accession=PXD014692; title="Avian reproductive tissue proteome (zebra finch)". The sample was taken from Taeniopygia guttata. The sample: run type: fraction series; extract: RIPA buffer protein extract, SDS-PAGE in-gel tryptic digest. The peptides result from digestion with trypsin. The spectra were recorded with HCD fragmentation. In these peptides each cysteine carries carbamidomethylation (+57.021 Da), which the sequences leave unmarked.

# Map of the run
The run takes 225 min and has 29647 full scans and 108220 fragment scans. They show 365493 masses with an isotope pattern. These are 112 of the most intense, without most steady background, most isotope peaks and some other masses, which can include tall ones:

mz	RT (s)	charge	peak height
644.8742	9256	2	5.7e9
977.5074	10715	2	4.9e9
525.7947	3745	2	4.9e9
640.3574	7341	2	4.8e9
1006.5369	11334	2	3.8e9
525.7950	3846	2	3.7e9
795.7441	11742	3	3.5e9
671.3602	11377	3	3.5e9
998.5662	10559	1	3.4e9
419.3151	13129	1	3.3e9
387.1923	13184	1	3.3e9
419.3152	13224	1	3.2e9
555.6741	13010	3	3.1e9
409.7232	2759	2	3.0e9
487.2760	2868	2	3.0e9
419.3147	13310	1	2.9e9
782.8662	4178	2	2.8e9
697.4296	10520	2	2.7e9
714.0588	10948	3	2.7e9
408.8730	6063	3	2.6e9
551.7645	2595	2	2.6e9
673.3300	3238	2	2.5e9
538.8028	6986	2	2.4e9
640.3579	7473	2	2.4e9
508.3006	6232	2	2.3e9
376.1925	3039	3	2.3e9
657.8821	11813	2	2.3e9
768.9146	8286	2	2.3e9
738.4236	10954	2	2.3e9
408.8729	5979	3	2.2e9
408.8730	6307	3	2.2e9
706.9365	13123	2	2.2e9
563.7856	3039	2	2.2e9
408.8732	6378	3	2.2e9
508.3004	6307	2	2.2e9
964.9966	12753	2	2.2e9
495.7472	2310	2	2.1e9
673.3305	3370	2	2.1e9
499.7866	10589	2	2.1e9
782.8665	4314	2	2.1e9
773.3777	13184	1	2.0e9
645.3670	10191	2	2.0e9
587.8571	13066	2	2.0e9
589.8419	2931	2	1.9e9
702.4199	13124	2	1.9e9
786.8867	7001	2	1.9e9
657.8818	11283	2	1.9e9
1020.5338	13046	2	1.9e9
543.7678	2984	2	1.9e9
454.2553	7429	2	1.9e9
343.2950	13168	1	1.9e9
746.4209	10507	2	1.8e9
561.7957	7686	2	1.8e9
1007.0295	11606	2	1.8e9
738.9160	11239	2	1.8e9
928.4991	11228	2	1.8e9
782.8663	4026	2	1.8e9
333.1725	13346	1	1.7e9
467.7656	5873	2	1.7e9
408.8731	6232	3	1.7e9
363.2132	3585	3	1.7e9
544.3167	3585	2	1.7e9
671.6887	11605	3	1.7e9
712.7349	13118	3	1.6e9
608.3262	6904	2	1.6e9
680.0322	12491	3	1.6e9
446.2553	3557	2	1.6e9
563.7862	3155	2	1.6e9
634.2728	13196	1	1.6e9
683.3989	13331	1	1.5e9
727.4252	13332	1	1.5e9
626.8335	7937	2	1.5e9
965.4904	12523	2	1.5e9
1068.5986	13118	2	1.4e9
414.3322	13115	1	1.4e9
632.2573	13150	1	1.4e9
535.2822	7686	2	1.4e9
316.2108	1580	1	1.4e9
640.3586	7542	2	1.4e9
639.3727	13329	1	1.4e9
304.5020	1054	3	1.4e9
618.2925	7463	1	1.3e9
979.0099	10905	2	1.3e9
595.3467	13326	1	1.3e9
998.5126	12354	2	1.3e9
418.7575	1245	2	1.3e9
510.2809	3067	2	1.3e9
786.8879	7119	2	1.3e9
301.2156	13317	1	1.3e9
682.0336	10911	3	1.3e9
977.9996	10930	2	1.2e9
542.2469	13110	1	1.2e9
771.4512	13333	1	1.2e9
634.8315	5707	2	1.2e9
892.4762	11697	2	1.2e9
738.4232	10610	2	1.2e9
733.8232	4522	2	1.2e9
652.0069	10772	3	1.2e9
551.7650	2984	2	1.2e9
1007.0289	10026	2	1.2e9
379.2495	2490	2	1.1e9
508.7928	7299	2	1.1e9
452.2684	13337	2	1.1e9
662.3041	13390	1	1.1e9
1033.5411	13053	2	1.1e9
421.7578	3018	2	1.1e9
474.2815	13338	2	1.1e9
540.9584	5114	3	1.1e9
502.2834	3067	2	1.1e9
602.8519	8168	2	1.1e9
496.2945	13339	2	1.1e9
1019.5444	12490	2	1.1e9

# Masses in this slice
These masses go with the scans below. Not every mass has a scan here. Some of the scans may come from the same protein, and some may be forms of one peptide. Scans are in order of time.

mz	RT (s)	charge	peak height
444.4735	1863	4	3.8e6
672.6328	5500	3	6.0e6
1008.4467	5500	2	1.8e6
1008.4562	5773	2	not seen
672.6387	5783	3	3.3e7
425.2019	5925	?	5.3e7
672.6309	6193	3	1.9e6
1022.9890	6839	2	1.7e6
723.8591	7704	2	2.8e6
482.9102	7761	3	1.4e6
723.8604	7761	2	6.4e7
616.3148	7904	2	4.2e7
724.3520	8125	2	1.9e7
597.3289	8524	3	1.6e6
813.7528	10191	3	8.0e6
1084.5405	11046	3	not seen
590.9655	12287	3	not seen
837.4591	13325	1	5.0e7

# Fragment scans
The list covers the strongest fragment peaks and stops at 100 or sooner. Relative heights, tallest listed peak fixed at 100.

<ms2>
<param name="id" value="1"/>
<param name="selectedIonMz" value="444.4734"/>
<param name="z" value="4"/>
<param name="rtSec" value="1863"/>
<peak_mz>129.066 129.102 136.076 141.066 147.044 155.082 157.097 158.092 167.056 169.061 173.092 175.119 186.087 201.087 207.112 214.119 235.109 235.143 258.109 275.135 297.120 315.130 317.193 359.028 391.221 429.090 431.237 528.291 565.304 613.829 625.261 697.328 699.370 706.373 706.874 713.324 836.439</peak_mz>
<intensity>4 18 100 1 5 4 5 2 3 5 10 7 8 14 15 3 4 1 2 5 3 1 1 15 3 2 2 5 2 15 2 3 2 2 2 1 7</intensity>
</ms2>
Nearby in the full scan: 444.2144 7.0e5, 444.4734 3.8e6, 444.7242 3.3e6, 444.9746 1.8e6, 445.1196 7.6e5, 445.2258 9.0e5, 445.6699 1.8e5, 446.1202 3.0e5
Labelled peaks:
175.119: y1
317.193: y3
431.237: y4
528.291: y5
836.439: y8
565.304: y10²⁺
613.829: y11²⁺
706.373: y13²⁺
235.109: b2
158.092: y1-NH3
207.112: a2
173.092: internal-AE-CO
186.087: internal-GQ
201.087: internal-AE
258.109: internal-AEG
297.120: internal-EGQ-H2O
315.130: internal-EGQ
391.221: internal-PHR
699.370: internal-PHRPPN
136.076: imm. Y
706.874: y13²⁺ M+1
Assignment: YAEGQPHRPPNPNAAR [0.99]

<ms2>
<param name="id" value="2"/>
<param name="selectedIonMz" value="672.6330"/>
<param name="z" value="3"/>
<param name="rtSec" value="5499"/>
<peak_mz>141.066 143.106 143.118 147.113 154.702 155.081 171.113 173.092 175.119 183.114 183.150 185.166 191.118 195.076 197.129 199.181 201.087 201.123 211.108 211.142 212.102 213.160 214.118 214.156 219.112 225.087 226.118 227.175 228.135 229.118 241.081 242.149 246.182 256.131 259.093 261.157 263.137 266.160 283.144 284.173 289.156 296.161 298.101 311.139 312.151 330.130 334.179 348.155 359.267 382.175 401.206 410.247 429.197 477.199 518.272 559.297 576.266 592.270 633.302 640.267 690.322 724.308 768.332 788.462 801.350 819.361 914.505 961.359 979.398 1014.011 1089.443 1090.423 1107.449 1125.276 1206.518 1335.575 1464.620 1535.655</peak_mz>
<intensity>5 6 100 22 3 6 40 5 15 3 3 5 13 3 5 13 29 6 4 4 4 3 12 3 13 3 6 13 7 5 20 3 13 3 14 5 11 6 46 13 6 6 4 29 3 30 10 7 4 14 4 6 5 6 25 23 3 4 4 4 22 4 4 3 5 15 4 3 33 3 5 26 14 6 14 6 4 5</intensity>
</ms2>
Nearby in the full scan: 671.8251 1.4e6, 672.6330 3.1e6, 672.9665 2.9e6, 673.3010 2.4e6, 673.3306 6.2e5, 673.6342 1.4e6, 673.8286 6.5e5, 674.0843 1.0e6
Labelled peaks:
147.113: y1
284.173: y2
518.272: y4
633.302: y5
690.322: y6
819.361: y7
979.398: y8
1107.449: y9
1206.518: y10
1335.575: y11
1464.620: y12
1535.655: y13
768.332: y13²⁺
171.113: b2
334.179: b3
266.160: y2-H2O
801.350: y7-H2O
1089.443: y9-H2O
1090.423: y9-NH3
143.118: a2
173.092: internal-AE-CO
191.118: internal-FA-CO
201.087: internal-AE
201.123: internal-EV-CO
211.108: internal-EV-H2O
219.112: internal-FA
228.135: internal-VQ
229.118: internal-EV
241.081: internal-EE-H2O
259.093: internal-EE
283.144: internal-YF-CO
311.139: internal-YF
330.130: internal-AEE
348.155: internal-FAE
382.175: internal-YFA
429.197: internal-AEEV
477.199: internal-FAEE
Assignment: AVYFAEEVQCEGN(deam)SFHK [0.99]

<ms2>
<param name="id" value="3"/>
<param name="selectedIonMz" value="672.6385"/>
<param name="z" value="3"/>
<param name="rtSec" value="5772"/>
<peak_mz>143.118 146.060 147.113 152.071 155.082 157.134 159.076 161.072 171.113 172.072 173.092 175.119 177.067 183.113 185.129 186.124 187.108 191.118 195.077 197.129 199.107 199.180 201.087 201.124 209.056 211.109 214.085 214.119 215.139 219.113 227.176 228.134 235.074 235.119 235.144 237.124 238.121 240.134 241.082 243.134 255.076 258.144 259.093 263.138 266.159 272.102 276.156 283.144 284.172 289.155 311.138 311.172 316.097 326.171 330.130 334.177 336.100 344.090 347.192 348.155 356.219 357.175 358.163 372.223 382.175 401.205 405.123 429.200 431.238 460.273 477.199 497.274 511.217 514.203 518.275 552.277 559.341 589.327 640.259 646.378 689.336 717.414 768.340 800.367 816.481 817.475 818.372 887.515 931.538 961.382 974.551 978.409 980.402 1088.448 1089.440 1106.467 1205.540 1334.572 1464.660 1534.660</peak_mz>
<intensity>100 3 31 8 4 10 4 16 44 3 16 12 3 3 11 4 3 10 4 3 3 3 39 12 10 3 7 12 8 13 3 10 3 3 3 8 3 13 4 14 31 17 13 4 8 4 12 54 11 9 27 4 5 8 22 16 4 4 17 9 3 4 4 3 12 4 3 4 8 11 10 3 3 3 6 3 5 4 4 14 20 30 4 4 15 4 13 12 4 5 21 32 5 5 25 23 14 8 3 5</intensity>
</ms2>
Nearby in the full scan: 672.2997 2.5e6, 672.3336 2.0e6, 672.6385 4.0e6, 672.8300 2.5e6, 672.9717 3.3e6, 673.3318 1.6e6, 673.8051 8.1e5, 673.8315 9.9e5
Labelled peaks:
147.113: y1
284.172: y2
431.238: y3
518.275: y4
689.336: y6
818.372: y7
978.409: y8
1106.467: y9
1205.540: y10
1334.572: y11
1534.660: y13
171.113: b2
334.177: b3
552.277: b5
266.159: y2-H2O
800.367: y7-H2O
961.382: y8-NH3
1088.448: y9-H2O
1089.440: y9-NH3
143.118: a2
330.130: internal-AEE
348.155: internal-FAE
357.175: internal-EVQ
358.163: internal-EEV
382.175: internal-YFA
429.200: internal-AEEV
477.199: internal-FAEE
511.217: internal-YFAE
Assignment: AVYFAEEVQCEGNSFHK via the M+1 peak [0.99]

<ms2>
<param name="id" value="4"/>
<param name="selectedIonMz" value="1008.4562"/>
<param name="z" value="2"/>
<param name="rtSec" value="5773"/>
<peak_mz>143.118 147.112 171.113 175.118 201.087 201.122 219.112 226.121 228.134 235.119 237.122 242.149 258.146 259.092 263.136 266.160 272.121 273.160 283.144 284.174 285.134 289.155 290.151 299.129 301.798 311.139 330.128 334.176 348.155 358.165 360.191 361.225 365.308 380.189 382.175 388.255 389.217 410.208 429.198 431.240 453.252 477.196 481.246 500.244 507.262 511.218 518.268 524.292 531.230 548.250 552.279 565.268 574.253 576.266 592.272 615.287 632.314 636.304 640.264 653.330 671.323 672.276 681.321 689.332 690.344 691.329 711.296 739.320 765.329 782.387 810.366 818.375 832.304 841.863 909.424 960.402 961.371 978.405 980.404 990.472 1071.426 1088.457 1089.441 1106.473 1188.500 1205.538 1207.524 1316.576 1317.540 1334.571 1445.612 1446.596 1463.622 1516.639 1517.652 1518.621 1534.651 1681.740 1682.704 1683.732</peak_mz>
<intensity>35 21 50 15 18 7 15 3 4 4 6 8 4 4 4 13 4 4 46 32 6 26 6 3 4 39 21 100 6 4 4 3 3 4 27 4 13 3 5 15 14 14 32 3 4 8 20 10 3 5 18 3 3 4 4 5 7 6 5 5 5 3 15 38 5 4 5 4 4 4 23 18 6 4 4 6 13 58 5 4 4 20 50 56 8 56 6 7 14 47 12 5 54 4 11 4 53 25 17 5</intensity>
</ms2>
Labelled peaks:
147.112: y1
284.174: y2
431.240: y3
518.268: y4
632.314: y5
689.332: y6
818.375: y7
978.405: y8
1106.473: y9
1205.538: y10
1334.571: y11
1463.622: y12
1534.651: y13
1681.740: y14
171.113: b2
334.176: b3
481.246: b4
552.279: b5
681.321: b6
810.366: b7
909.424: b8
266.160: y2-H2O
615.287: y5-NH3
671.323: y6-H2O
960.402: y8-H2O
961.371: y8-NH3
1088.457: y9-H2O
1089.441: y9-NH3
1188.500: y10-NH3
1316.576: y11-H2O
1317.540: y11-NH3
1445.612: y12-H2O
1446.596: y12-NH3
1516.639: y13-H2O
1517.652: y13-NH3
143.118: a2
453.252: a4
653.330: a6
201.087: internal-AE
219.112: internal-FA
228.134: internal-VQ
259.092: internal-EE
283.144: internal-YF-CO
285.134: internal-FH
311.139: internal-YF
330.128: internal-AEE
348.155: internal-FAE
382.175: internal-YFA
410.208: internal-VYF
429.198: internal-AEEV
477.196: internal-FAEE
511.218: internal-YFAE
Assignment: AVYFAEEVQCEGNSFHK via the M+1 peak [0.99]

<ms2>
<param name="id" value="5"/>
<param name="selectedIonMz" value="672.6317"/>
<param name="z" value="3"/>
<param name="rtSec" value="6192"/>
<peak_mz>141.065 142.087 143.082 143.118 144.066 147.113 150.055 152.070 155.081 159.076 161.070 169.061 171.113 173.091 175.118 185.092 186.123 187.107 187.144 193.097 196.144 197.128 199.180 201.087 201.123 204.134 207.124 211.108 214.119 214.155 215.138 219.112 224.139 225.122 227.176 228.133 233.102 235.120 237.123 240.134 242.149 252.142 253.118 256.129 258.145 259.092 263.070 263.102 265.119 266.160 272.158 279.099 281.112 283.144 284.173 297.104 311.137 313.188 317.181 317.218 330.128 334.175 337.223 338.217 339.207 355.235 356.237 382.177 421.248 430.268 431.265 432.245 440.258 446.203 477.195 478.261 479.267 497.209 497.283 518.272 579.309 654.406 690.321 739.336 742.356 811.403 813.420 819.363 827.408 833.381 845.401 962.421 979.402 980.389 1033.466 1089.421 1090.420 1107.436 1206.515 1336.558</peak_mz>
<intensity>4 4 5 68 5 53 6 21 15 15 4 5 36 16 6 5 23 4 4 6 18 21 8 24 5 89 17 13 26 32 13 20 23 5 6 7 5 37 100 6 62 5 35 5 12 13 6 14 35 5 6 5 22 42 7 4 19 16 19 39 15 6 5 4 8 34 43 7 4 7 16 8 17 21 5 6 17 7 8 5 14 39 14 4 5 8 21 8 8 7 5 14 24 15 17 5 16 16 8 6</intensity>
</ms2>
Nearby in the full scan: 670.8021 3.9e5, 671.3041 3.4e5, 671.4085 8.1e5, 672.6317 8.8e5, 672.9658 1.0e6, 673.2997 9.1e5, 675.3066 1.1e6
Same precursor as scan 2, but 12 min later. The peaks in common include that scan's b3, y1, y2, y4, y6, y7, y8 and y10.
Labelled peaks:
147.113: y1
284.173: y2
518.272: y4
690.321: y6
819.363: y7
979.402: y8
1206.515: y10
171.113: b2
334.175: b3
266.160: y2-H2O
1090.420: y9-NH3
143.118: a2
Assignment: AVYFAEEVQCEGN(deam)SFHK [0.95]

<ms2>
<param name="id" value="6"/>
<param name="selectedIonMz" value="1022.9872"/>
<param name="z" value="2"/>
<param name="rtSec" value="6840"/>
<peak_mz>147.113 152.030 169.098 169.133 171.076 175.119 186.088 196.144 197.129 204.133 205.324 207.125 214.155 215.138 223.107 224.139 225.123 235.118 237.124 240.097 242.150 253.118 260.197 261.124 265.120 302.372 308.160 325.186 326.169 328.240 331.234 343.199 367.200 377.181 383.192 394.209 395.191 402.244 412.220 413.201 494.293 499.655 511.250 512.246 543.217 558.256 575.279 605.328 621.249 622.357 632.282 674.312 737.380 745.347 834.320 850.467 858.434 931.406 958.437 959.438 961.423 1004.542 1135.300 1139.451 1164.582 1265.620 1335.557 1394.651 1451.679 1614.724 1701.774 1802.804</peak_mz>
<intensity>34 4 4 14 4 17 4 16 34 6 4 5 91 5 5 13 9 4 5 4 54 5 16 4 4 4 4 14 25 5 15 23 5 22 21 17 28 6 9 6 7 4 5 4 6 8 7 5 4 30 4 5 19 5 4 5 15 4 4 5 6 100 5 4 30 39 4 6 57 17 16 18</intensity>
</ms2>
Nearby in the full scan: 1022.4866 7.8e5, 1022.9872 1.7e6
Labelled peaks:
147.113: y1
260.197: y2
331.234: y3
494.293: y4
622.357: y5
737.380: y6
850.467: y7
1004.542: y9
1164.582: y10
1265.620: y11
1394.651: y12
1451.679: y13
1614.724: y14
1701.774: y15
1802.804: y16
242.150: b2
343.199: b3
605.328: y5-NH3
224.139: b2-H2O
225.123: b2-NH3
325.186: b3-H2O
326.169: b3-NH3
412.220: b4-H2O
413.201: b4-NH3
575.279: b5-H2O
214.155: a2
197.129: internal-IT-H2O
215.138: internal-IT
383.192: internal-PGLD
511.250: internal-PGLDQ
674.312: internal-PGLDQY
Assignment: QITSYGETCPGLDQYAIK via the M+1 peak [0.99]

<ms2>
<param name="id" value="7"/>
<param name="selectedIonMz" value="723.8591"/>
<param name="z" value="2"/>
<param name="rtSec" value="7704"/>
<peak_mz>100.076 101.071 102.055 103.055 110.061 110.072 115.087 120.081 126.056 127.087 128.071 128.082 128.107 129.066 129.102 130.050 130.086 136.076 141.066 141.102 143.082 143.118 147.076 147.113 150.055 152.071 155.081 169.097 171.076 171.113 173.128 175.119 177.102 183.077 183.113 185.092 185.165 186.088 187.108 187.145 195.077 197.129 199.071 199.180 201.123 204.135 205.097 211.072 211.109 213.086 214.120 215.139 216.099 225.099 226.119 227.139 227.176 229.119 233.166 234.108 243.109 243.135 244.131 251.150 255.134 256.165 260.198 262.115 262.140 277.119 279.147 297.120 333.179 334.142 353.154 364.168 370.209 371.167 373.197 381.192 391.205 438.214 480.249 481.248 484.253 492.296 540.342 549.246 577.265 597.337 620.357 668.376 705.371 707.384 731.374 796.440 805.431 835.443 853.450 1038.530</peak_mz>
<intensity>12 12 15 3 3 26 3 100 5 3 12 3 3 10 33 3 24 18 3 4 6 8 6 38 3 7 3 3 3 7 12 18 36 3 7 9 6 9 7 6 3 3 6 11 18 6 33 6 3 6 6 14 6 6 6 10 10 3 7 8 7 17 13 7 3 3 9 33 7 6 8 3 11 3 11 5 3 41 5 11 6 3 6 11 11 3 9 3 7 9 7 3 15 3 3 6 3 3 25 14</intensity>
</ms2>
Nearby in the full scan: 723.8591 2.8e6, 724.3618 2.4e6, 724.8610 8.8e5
Labelled peaks:
147.076: y1
234.108: y2
371.167: y3
484.253: y4
597.337: y5
668.376: y6
796.440: y8
853.450: y9
1038.530: y11
205.097: b2
262.115: b3
129.066: y1-H2O
130.050: y1-NH3
216.099: y2-H2O
353.154: y3-H2O
707.384: y7-H2O
835.443: y9-H2O
177.102: a2
186.088: internal-GAG
243.109: internal-GQG
101.071: imm. Q
110.072: imm. H
120.081: imm. F
Assignment: GFGFGQGAGALIHSQ [0.99]

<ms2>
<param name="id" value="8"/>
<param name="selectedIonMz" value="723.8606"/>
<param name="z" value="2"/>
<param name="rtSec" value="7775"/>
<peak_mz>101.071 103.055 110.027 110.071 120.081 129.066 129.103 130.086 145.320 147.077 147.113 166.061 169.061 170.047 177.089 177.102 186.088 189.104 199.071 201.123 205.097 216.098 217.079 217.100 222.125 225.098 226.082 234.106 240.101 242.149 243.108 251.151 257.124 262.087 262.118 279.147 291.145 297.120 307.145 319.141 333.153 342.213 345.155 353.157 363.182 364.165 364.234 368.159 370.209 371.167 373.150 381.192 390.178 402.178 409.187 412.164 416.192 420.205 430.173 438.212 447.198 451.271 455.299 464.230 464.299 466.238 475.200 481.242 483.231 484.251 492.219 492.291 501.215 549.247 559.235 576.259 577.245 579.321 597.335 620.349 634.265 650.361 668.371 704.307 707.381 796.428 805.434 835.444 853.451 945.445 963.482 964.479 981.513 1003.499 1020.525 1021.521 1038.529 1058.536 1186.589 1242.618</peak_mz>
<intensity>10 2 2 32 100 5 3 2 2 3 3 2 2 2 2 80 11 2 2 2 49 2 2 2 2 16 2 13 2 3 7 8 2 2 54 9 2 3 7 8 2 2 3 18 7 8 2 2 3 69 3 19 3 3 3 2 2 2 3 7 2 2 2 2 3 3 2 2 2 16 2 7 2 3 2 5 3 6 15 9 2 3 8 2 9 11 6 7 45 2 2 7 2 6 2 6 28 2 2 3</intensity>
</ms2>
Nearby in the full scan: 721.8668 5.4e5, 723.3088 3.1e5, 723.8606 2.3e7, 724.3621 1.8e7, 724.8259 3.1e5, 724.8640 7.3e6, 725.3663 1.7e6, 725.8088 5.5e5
The same precursor as scan 7. Shared peaks include scan 7's y2, y3, y4, y5, y6, y8, y9 and y11.
Labelled peaks:
147.077: y1
234.106: y2
371.167: y3
484.251: y4
597.335: y5
668.371: y6
796.428: y8
853.451: y9
981.513: y10
1038.529: y11
1242.618: y13
205.097: b2
262.118: b3
409.187: b4
129.066: y1-H2O
216.098: y2-H2O
217.079: y2-NH3
353.157: y3-H2O
466.238: y4-H2O
579.321: y5-H2O
650.361: y6-H2O
707.381: y7-H2O
835.444: y9-H2O
964.479: y10-NH3
1020.525: y11-H2O
576.259: b6-H2O
577.245: b6-NH3
634.265: b7-NH3
704.307: b8-H2O
1058.536: b12-H2O
177.102: a2
381.192: a4
186.088: internal-GQ
225.098: internal-HS
242.149: internal-GAL
243.108: internal-GQG
251.151: internal-IH
257.124: internal-QGA
333.153: internal-FGQ
364.234: internal-LIH
390.178: internal-GFGQ
101.071: imm. Q
110.071: imm. H
120.081: imm. F
Assignment: GFGFGQGAGALIHSQ [0.99]

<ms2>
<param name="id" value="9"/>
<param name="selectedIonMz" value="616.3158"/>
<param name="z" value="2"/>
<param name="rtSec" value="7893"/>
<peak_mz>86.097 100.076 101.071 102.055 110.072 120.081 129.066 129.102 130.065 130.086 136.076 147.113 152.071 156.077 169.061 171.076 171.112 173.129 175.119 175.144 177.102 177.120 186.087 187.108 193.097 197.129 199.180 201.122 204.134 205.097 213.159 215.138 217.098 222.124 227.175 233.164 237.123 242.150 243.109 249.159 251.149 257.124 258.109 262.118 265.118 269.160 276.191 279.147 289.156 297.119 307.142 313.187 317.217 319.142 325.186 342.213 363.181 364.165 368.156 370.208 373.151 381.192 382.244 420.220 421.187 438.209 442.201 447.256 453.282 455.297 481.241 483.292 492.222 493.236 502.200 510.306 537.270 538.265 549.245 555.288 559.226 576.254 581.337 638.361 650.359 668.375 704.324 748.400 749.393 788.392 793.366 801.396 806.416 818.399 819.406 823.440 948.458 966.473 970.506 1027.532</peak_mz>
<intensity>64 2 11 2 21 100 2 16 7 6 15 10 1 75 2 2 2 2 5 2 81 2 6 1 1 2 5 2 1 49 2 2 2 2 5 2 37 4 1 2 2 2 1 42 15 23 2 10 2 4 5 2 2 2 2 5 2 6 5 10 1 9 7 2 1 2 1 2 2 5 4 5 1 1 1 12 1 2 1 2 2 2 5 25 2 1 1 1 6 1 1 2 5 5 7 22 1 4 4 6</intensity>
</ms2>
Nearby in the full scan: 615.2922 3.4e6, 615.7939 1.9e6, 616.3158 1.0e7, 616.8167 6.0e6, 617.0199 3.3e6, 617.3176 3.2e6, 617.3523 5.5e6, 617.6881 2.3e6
Compared with scan 7, the neutral mass is about 215.09 Da lighter. The peaks in common include that scan's b2 and b3. Shifted by that mass: scan 7's y3 to 156.077 (y1 here), y4 to 269.160 (y2 here), y5 to 382.244 (y3 here), y6 to 453.282 (y4 here), y9 to 638.361 (y7 here).
Labelled peaks:
156.077: y1
269.160: y2
382.244: y3
453.282: y4
510.306: y5
581.337: y6
638.361: y7
823.440: y9
970.506: y10
1027.532: y11
205.097: b2
262.118: b3
251.149: y2-H2O
749.393: y8-NH3
806.416: y9-NH3
576.254: b6-H2O
177.102: a2
129.066: internal-GA
186.087: internal-GQ
199.180: internal-LI-CO
227.175: internal-LI
242.150: internal-GAL
243.109: internal-GQG
257.124: internal-QGA
313.187: internal-AGAL
86.097: imm. L/I
101.071: imm. Q
110.072: imm. H
120.081: imm. F
Assignment: GFGFGQGAGALIH [0.99]

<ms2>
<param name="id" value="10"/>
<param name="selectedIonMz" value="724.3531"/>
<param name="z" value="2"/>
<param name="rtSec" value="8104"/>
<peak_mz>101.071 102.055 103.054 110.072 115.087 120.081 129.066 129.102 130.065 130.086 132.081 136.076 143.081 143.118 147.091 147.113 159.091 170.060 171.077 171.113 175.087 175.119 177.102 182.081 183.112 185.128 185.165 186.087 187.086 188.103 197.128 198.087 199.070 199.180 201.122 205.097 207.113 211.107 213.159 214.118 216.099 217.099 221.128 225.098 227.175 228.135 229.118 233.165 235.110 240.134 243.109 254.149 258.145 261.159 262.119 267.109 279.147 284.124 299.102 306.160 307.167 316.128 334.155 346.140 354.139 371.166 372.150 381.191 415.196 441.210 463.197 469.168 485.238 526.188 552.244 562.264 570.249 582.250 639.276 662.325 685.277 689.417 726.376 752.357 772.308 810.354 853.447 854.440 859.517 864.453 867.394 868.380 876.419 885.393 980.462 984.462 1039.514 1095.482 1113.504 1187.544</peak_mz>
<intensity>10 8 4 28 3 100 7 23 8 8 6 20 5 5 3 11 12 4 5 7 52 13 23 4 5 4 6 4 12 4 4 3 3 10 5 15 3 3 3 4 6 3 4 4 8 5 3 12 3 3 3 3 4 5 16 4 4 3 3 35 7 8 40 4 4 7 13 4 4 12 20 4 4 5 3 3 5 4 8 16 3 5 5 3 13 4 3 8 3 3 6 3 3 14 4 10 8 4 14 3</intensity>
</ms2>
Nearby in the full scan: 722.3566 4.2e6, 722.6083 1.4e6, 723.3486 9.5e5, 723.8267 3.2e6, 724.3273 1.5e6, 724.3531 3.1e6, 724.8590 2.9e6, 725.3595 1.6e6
Compared with scan 8, the neutral mass is about 0.99 Da heavier. Shared peaks include that scan's b2 and b3. Shifted by that mass: that scan's y3 to 372.150, y4 to 485.238, y9 to 854.440, y11 to 1039.514.
Labelled peaks:
372.150: y3
485.238: y4
726.376: y7
854.440: y9
1039.514: y11
205.097: b2
262.119: b3
354.139: y3-H2O
187.086: b2-H2O
177.102: a2
186.087: internal-GAG
243.109: internal-GQG
101.071: imm. Q
110.072: imm. H
120.081: imm. F
Assignment: GFGFGQGAGALIHSQ(deam) [0.65]

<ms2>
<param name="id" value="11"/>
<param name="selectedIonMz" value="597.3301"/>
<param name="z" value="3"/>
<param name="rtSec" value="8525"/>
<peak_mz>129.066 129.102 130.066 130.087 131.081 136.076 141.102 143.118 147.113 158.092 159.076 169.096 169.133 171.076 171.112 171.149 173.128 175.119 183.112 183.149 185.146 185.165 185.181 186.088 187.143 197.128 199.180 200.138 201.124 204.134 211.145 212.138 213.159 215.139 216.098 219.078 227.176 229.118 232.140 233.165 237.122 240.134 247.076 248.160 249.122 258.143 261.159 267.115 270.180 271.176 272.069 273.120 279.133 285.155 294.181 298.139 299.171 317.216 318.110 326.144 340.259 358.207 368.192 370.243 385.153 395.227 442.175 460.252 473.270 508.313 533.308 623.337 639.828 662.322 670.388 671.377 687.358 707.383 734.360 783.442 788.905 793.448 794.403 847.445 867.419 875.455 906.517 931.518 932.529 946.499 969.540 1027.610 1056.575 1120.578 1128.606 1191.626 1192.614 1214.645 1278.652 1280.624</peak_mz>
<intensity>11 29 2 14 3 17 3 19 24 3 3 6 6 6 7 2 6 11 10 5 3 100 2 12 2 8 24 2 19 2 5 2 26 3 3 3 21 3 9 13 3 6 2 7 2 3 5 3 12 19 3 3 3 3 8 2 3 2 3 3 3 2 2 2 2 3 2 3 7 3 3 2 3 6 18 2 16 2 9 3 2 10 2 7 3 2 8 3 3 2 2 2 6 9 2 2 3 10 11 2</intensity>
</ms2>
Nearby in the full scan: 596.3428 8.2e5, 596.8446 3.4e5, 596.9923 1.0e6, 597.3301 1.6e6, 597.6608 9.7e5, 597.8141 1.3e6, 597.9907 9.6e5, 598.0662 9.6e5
Labelled peaks:
147.113: y1
294.181: y2
197.128: y3²⁺
734.360: y6
847.445: y7
946.499: y8
1120.578: y10
1191.626: y11
1278.652: y12
639.828: y12²⁺
788.905: y16²⁺
213.159: b2
270.180: b3
129.102: y1-H2O
130.087: y1-NH3
533.308: y5-CH4SO
1056.575: y10-CH4SO
1214.645: y12-CH4SO
687.358: y13-H2O²⁺
185.165: a2
186.088: internal-GAG
240.134: internal-GIS-H2O
258.143: internal-GIS
285.155: internal-VGAG
299.171: internal-GAGI
Assignment: IVGAGISASSVLHGM(ox)VFK via the M+1 peak [0.95]

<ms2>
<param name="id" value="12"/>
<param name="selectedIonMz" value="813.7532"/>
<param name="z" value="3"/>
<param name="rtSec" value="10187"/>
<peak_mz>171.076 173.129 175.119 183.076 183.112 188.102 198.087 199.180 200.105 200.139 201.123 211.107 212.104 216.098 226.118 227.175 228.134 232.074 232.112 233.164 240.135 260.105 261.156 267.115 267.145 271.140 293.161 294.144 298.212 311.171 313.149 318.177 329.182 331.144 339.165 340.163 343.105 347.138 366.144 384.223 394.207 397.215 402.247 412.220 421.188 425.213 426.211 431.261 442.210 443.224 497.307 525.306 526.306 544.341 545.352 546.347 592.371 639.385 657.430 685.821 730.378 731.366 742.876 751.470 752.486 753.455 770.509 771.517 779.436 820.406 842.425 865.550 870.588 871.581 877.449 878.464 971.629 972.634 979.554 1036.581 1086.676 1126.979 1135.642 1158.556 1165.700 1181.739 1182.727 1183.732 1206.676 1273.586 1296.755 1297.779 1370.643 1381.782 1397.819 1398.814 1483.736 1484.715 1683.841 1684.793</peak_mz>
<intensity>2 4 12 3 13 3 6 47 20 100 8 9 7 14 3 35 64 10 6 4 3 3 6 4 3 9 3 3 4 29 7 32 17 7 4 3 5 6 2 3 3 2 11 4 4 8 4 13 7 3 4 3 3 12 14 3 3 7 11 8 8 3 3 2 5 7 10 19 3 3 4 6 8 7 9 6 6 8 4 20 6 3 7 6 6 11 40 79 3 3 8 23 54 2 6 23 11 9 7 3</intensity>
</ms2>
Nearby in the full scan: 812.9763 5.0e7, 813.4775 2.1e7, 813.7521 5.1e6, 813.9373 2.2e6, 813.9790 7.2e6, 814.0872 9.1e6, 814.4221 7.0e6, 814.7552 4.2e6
Labelled peaks:
175.119: y1
402.247: y3
730.378: y6
877.449: y7
1158.556: y10
1273.586: y11
1370.643: y12
685.821: y12²⁺
1483.736: y13
1683.841: y15
842.425: y15²⁺
227.175: b2
298.212: b3
497.307: b5
199.180: a2
271.140: internal-AQA
331.144: internal-ACV
347.138: internal-CVS
384.223: internal-IAQA
Assignment: LIAQACVSILPDSGHFNVDNIR [0.99]
Apparently also in the isolation window: NLTNPNTVIILIGNK [z=2] - b2 228.134, y2 261.156, y3 318.177, b3 329.182, y4 431.261, b4 443.224, y5 544.341, y6 657.430, y7 770.509

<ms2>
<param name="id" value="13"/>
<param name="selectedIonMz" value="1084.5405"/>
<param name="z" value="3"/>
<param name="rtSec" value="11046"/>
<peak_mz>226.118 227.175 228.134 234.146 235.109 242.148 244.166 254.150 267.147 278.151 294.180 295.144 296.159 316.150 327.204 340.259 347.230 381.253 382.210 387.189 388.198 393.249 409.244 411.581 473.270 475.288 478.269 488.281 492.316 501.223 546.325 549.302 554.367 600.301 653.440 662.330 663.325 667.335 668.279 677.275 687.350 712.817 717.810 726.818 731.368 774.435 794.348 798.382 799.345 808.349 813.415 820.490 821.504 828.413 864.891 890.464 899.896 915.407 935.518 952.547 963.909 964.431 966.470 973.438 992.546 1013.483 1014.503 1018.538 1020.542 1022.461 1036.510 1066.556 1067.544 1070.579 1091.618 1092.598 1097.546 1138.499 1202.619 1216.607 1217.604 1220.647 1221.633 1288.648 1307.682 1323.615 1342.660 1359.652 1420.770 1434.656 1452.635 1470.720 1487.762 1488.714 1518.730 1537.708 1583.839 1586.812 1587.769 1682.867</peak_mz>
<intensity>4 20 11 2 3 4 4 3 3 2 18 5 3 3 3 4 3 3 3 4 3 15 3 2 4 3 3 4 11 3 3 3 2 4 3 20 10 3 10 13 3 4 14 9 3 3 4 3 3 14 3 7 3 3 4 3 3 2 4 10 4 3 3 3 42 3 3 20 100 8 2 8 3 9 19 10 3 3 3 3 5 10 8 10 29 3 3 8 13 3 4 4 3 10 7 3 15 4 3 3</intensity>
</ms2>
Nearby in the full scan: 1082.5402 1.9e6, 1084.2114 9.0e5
Labelled peaks:
294.180: y2
393.249: y3
492.316: y4
820.490: y7
935.518: y8
992.546: y9
1091.618: y10
1220.647: y11
1307.682: y12
1420.770: y13
1583.839: y14
409.244: b4
915.407: b16²⁺
475.288: y4-NH3
1013.483: y18-H2O²⁺
278.151: internal-TPP-H2O
296.159: internal-TPP
316.150: internal-SEV
327.204: internal-QVV
Assignment: LTPPTLEEMGHCNSVYLSEVGDTQVVVFK via the M+2 peak [0.85]

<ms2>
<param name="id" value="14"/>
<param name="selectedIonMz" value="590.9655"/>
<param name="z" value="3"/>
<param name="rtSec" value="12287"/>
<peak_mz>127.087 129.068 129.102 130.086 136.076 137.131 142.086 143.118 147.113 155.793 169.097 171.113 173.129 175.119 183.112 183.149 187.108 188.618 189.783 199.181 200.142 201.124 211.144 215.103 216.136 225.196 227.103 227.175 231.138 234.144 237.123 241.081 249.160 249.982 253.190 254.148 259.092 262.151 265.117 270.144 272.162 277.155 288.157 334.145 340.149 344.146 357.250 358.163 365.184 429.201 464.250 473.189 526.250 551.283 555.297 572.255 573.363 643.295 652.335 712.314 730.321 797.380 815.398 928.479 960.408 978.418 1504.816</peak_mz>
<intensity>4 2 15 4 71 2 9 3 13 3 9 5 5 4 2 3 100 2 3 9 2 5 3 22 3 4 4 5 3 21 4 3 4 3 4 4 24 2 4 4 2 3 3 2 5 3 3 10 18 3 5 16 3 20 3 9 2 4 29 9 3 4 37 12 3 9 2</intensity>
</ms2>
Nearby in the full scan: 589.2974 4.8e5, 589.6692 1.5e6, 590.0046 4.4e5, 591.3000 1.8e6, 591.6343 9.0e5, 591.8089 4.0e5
Labelled peaks:
147.113: y1
234.144: y2
365.184: y3
464.250: y4
551.283: y5
652.335: y6
815.398: y7
928.479: y8
215.103: b2
344.146: b3
473.189: b4
572.255: b5
643.295: b6
730.321: b7
129.102: y1-H2O
130.086: y1-NH3
216.136: y2-H2O
797.380: y7-H2O
712.314: b7-H2O
187.108: a2
143.118: internal-VA-CO
171.113: internal-VA
173.129: internal-SL-CO
183.112: internal-SL-H2O
199.181: internal-LL-CO
201.124: internal-SL
227.175: internal-LL
237.123: internal-YT-CO
241.081: internal-EE-H2O
249.160: internal-LY-CO
254.148: internal-ASL-H2O
259.092: internal-EE
265.117: internal-YT
270.144: internal-TSV-H2O
272.162: internal-ASL
277.155: internal-LY
288.157: internal-TSV
340.149: internal-VEE-H2O
358.163: internal-VEE
429.201: internal-EEVA
136.076: imm. Y
Assignment: DVEEVASLLYTSVMSK [0.99]

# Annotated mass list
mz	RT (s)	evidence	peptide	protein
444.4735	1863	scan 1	YAEGQPHRPPNPNAAR	CSRP1
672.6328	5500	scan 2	AVYFAEEVQCEGN(deam)SFHK	CSRP1
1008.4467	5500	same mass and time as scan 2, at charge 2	AVYFAEEVQCEGN(deam)SFHK	CSRP1
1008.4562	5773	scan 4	AVYFAEEVQCEGNSFHK via the M+1 peak	CSRP1
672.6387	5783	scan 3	AVYFAEEVQCEGNSFHK via the M+1 peak	CSRP1
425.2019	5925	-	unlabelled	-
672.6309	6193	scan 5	AVYFAEEVQCEGN(deam)SFHK	CSRP1
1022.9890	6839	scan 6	QITSYGETCPGLDQYAIK via the M+1 peak	CCT8
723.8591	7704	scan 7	GFGFGQGAGALIHSQ	CSRP1
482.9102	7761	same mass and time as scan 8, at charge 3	GFGFGQGAGALIHSQ	CSRP1
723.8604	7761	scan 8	GFGFGQGAGALIHSQ	CSRP1
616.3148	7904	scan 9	GFGFGQGAGALIH	CSRP1
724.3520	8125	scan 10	GFGFGQGAGALIHSQ(deam) (uncertain)	CSRP1, if the peptide is right
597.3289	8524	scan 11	IVGAGISASSVLHGM(ox)VFK via the M+1 peak	CCT8
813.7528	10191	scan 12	LIAQACVSILPDSGHFNVDNIR	CCT8
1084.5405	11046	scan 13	LTPPTLEEMGHCNSVYLSEVGDTQVVVFK via the M+2 peak	CCT8
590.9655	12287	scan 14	DVEEVASLLYTSVMSK	CCT8
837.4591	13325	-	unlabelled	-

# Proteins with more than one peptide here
- Scans 1, 2, 3, 4, 5, 7, 8 and 9: 4 peptides of Cysteine and glycine-rich protein 1 (CSRP1, A0A674GZ97). These scans cover residues 30-46, 106-121 and 192-206 of its 206 residues. Scan 10 may belong here too.
- Scans 6, 11, 12, 13 and 14: 5 peptides of T-complex protein 1 subunit theta (CCT8, H1A0P3). These scans cover residues 154-169, 180-201, 205-222, 334-362 and 420-437 of its 551 residues.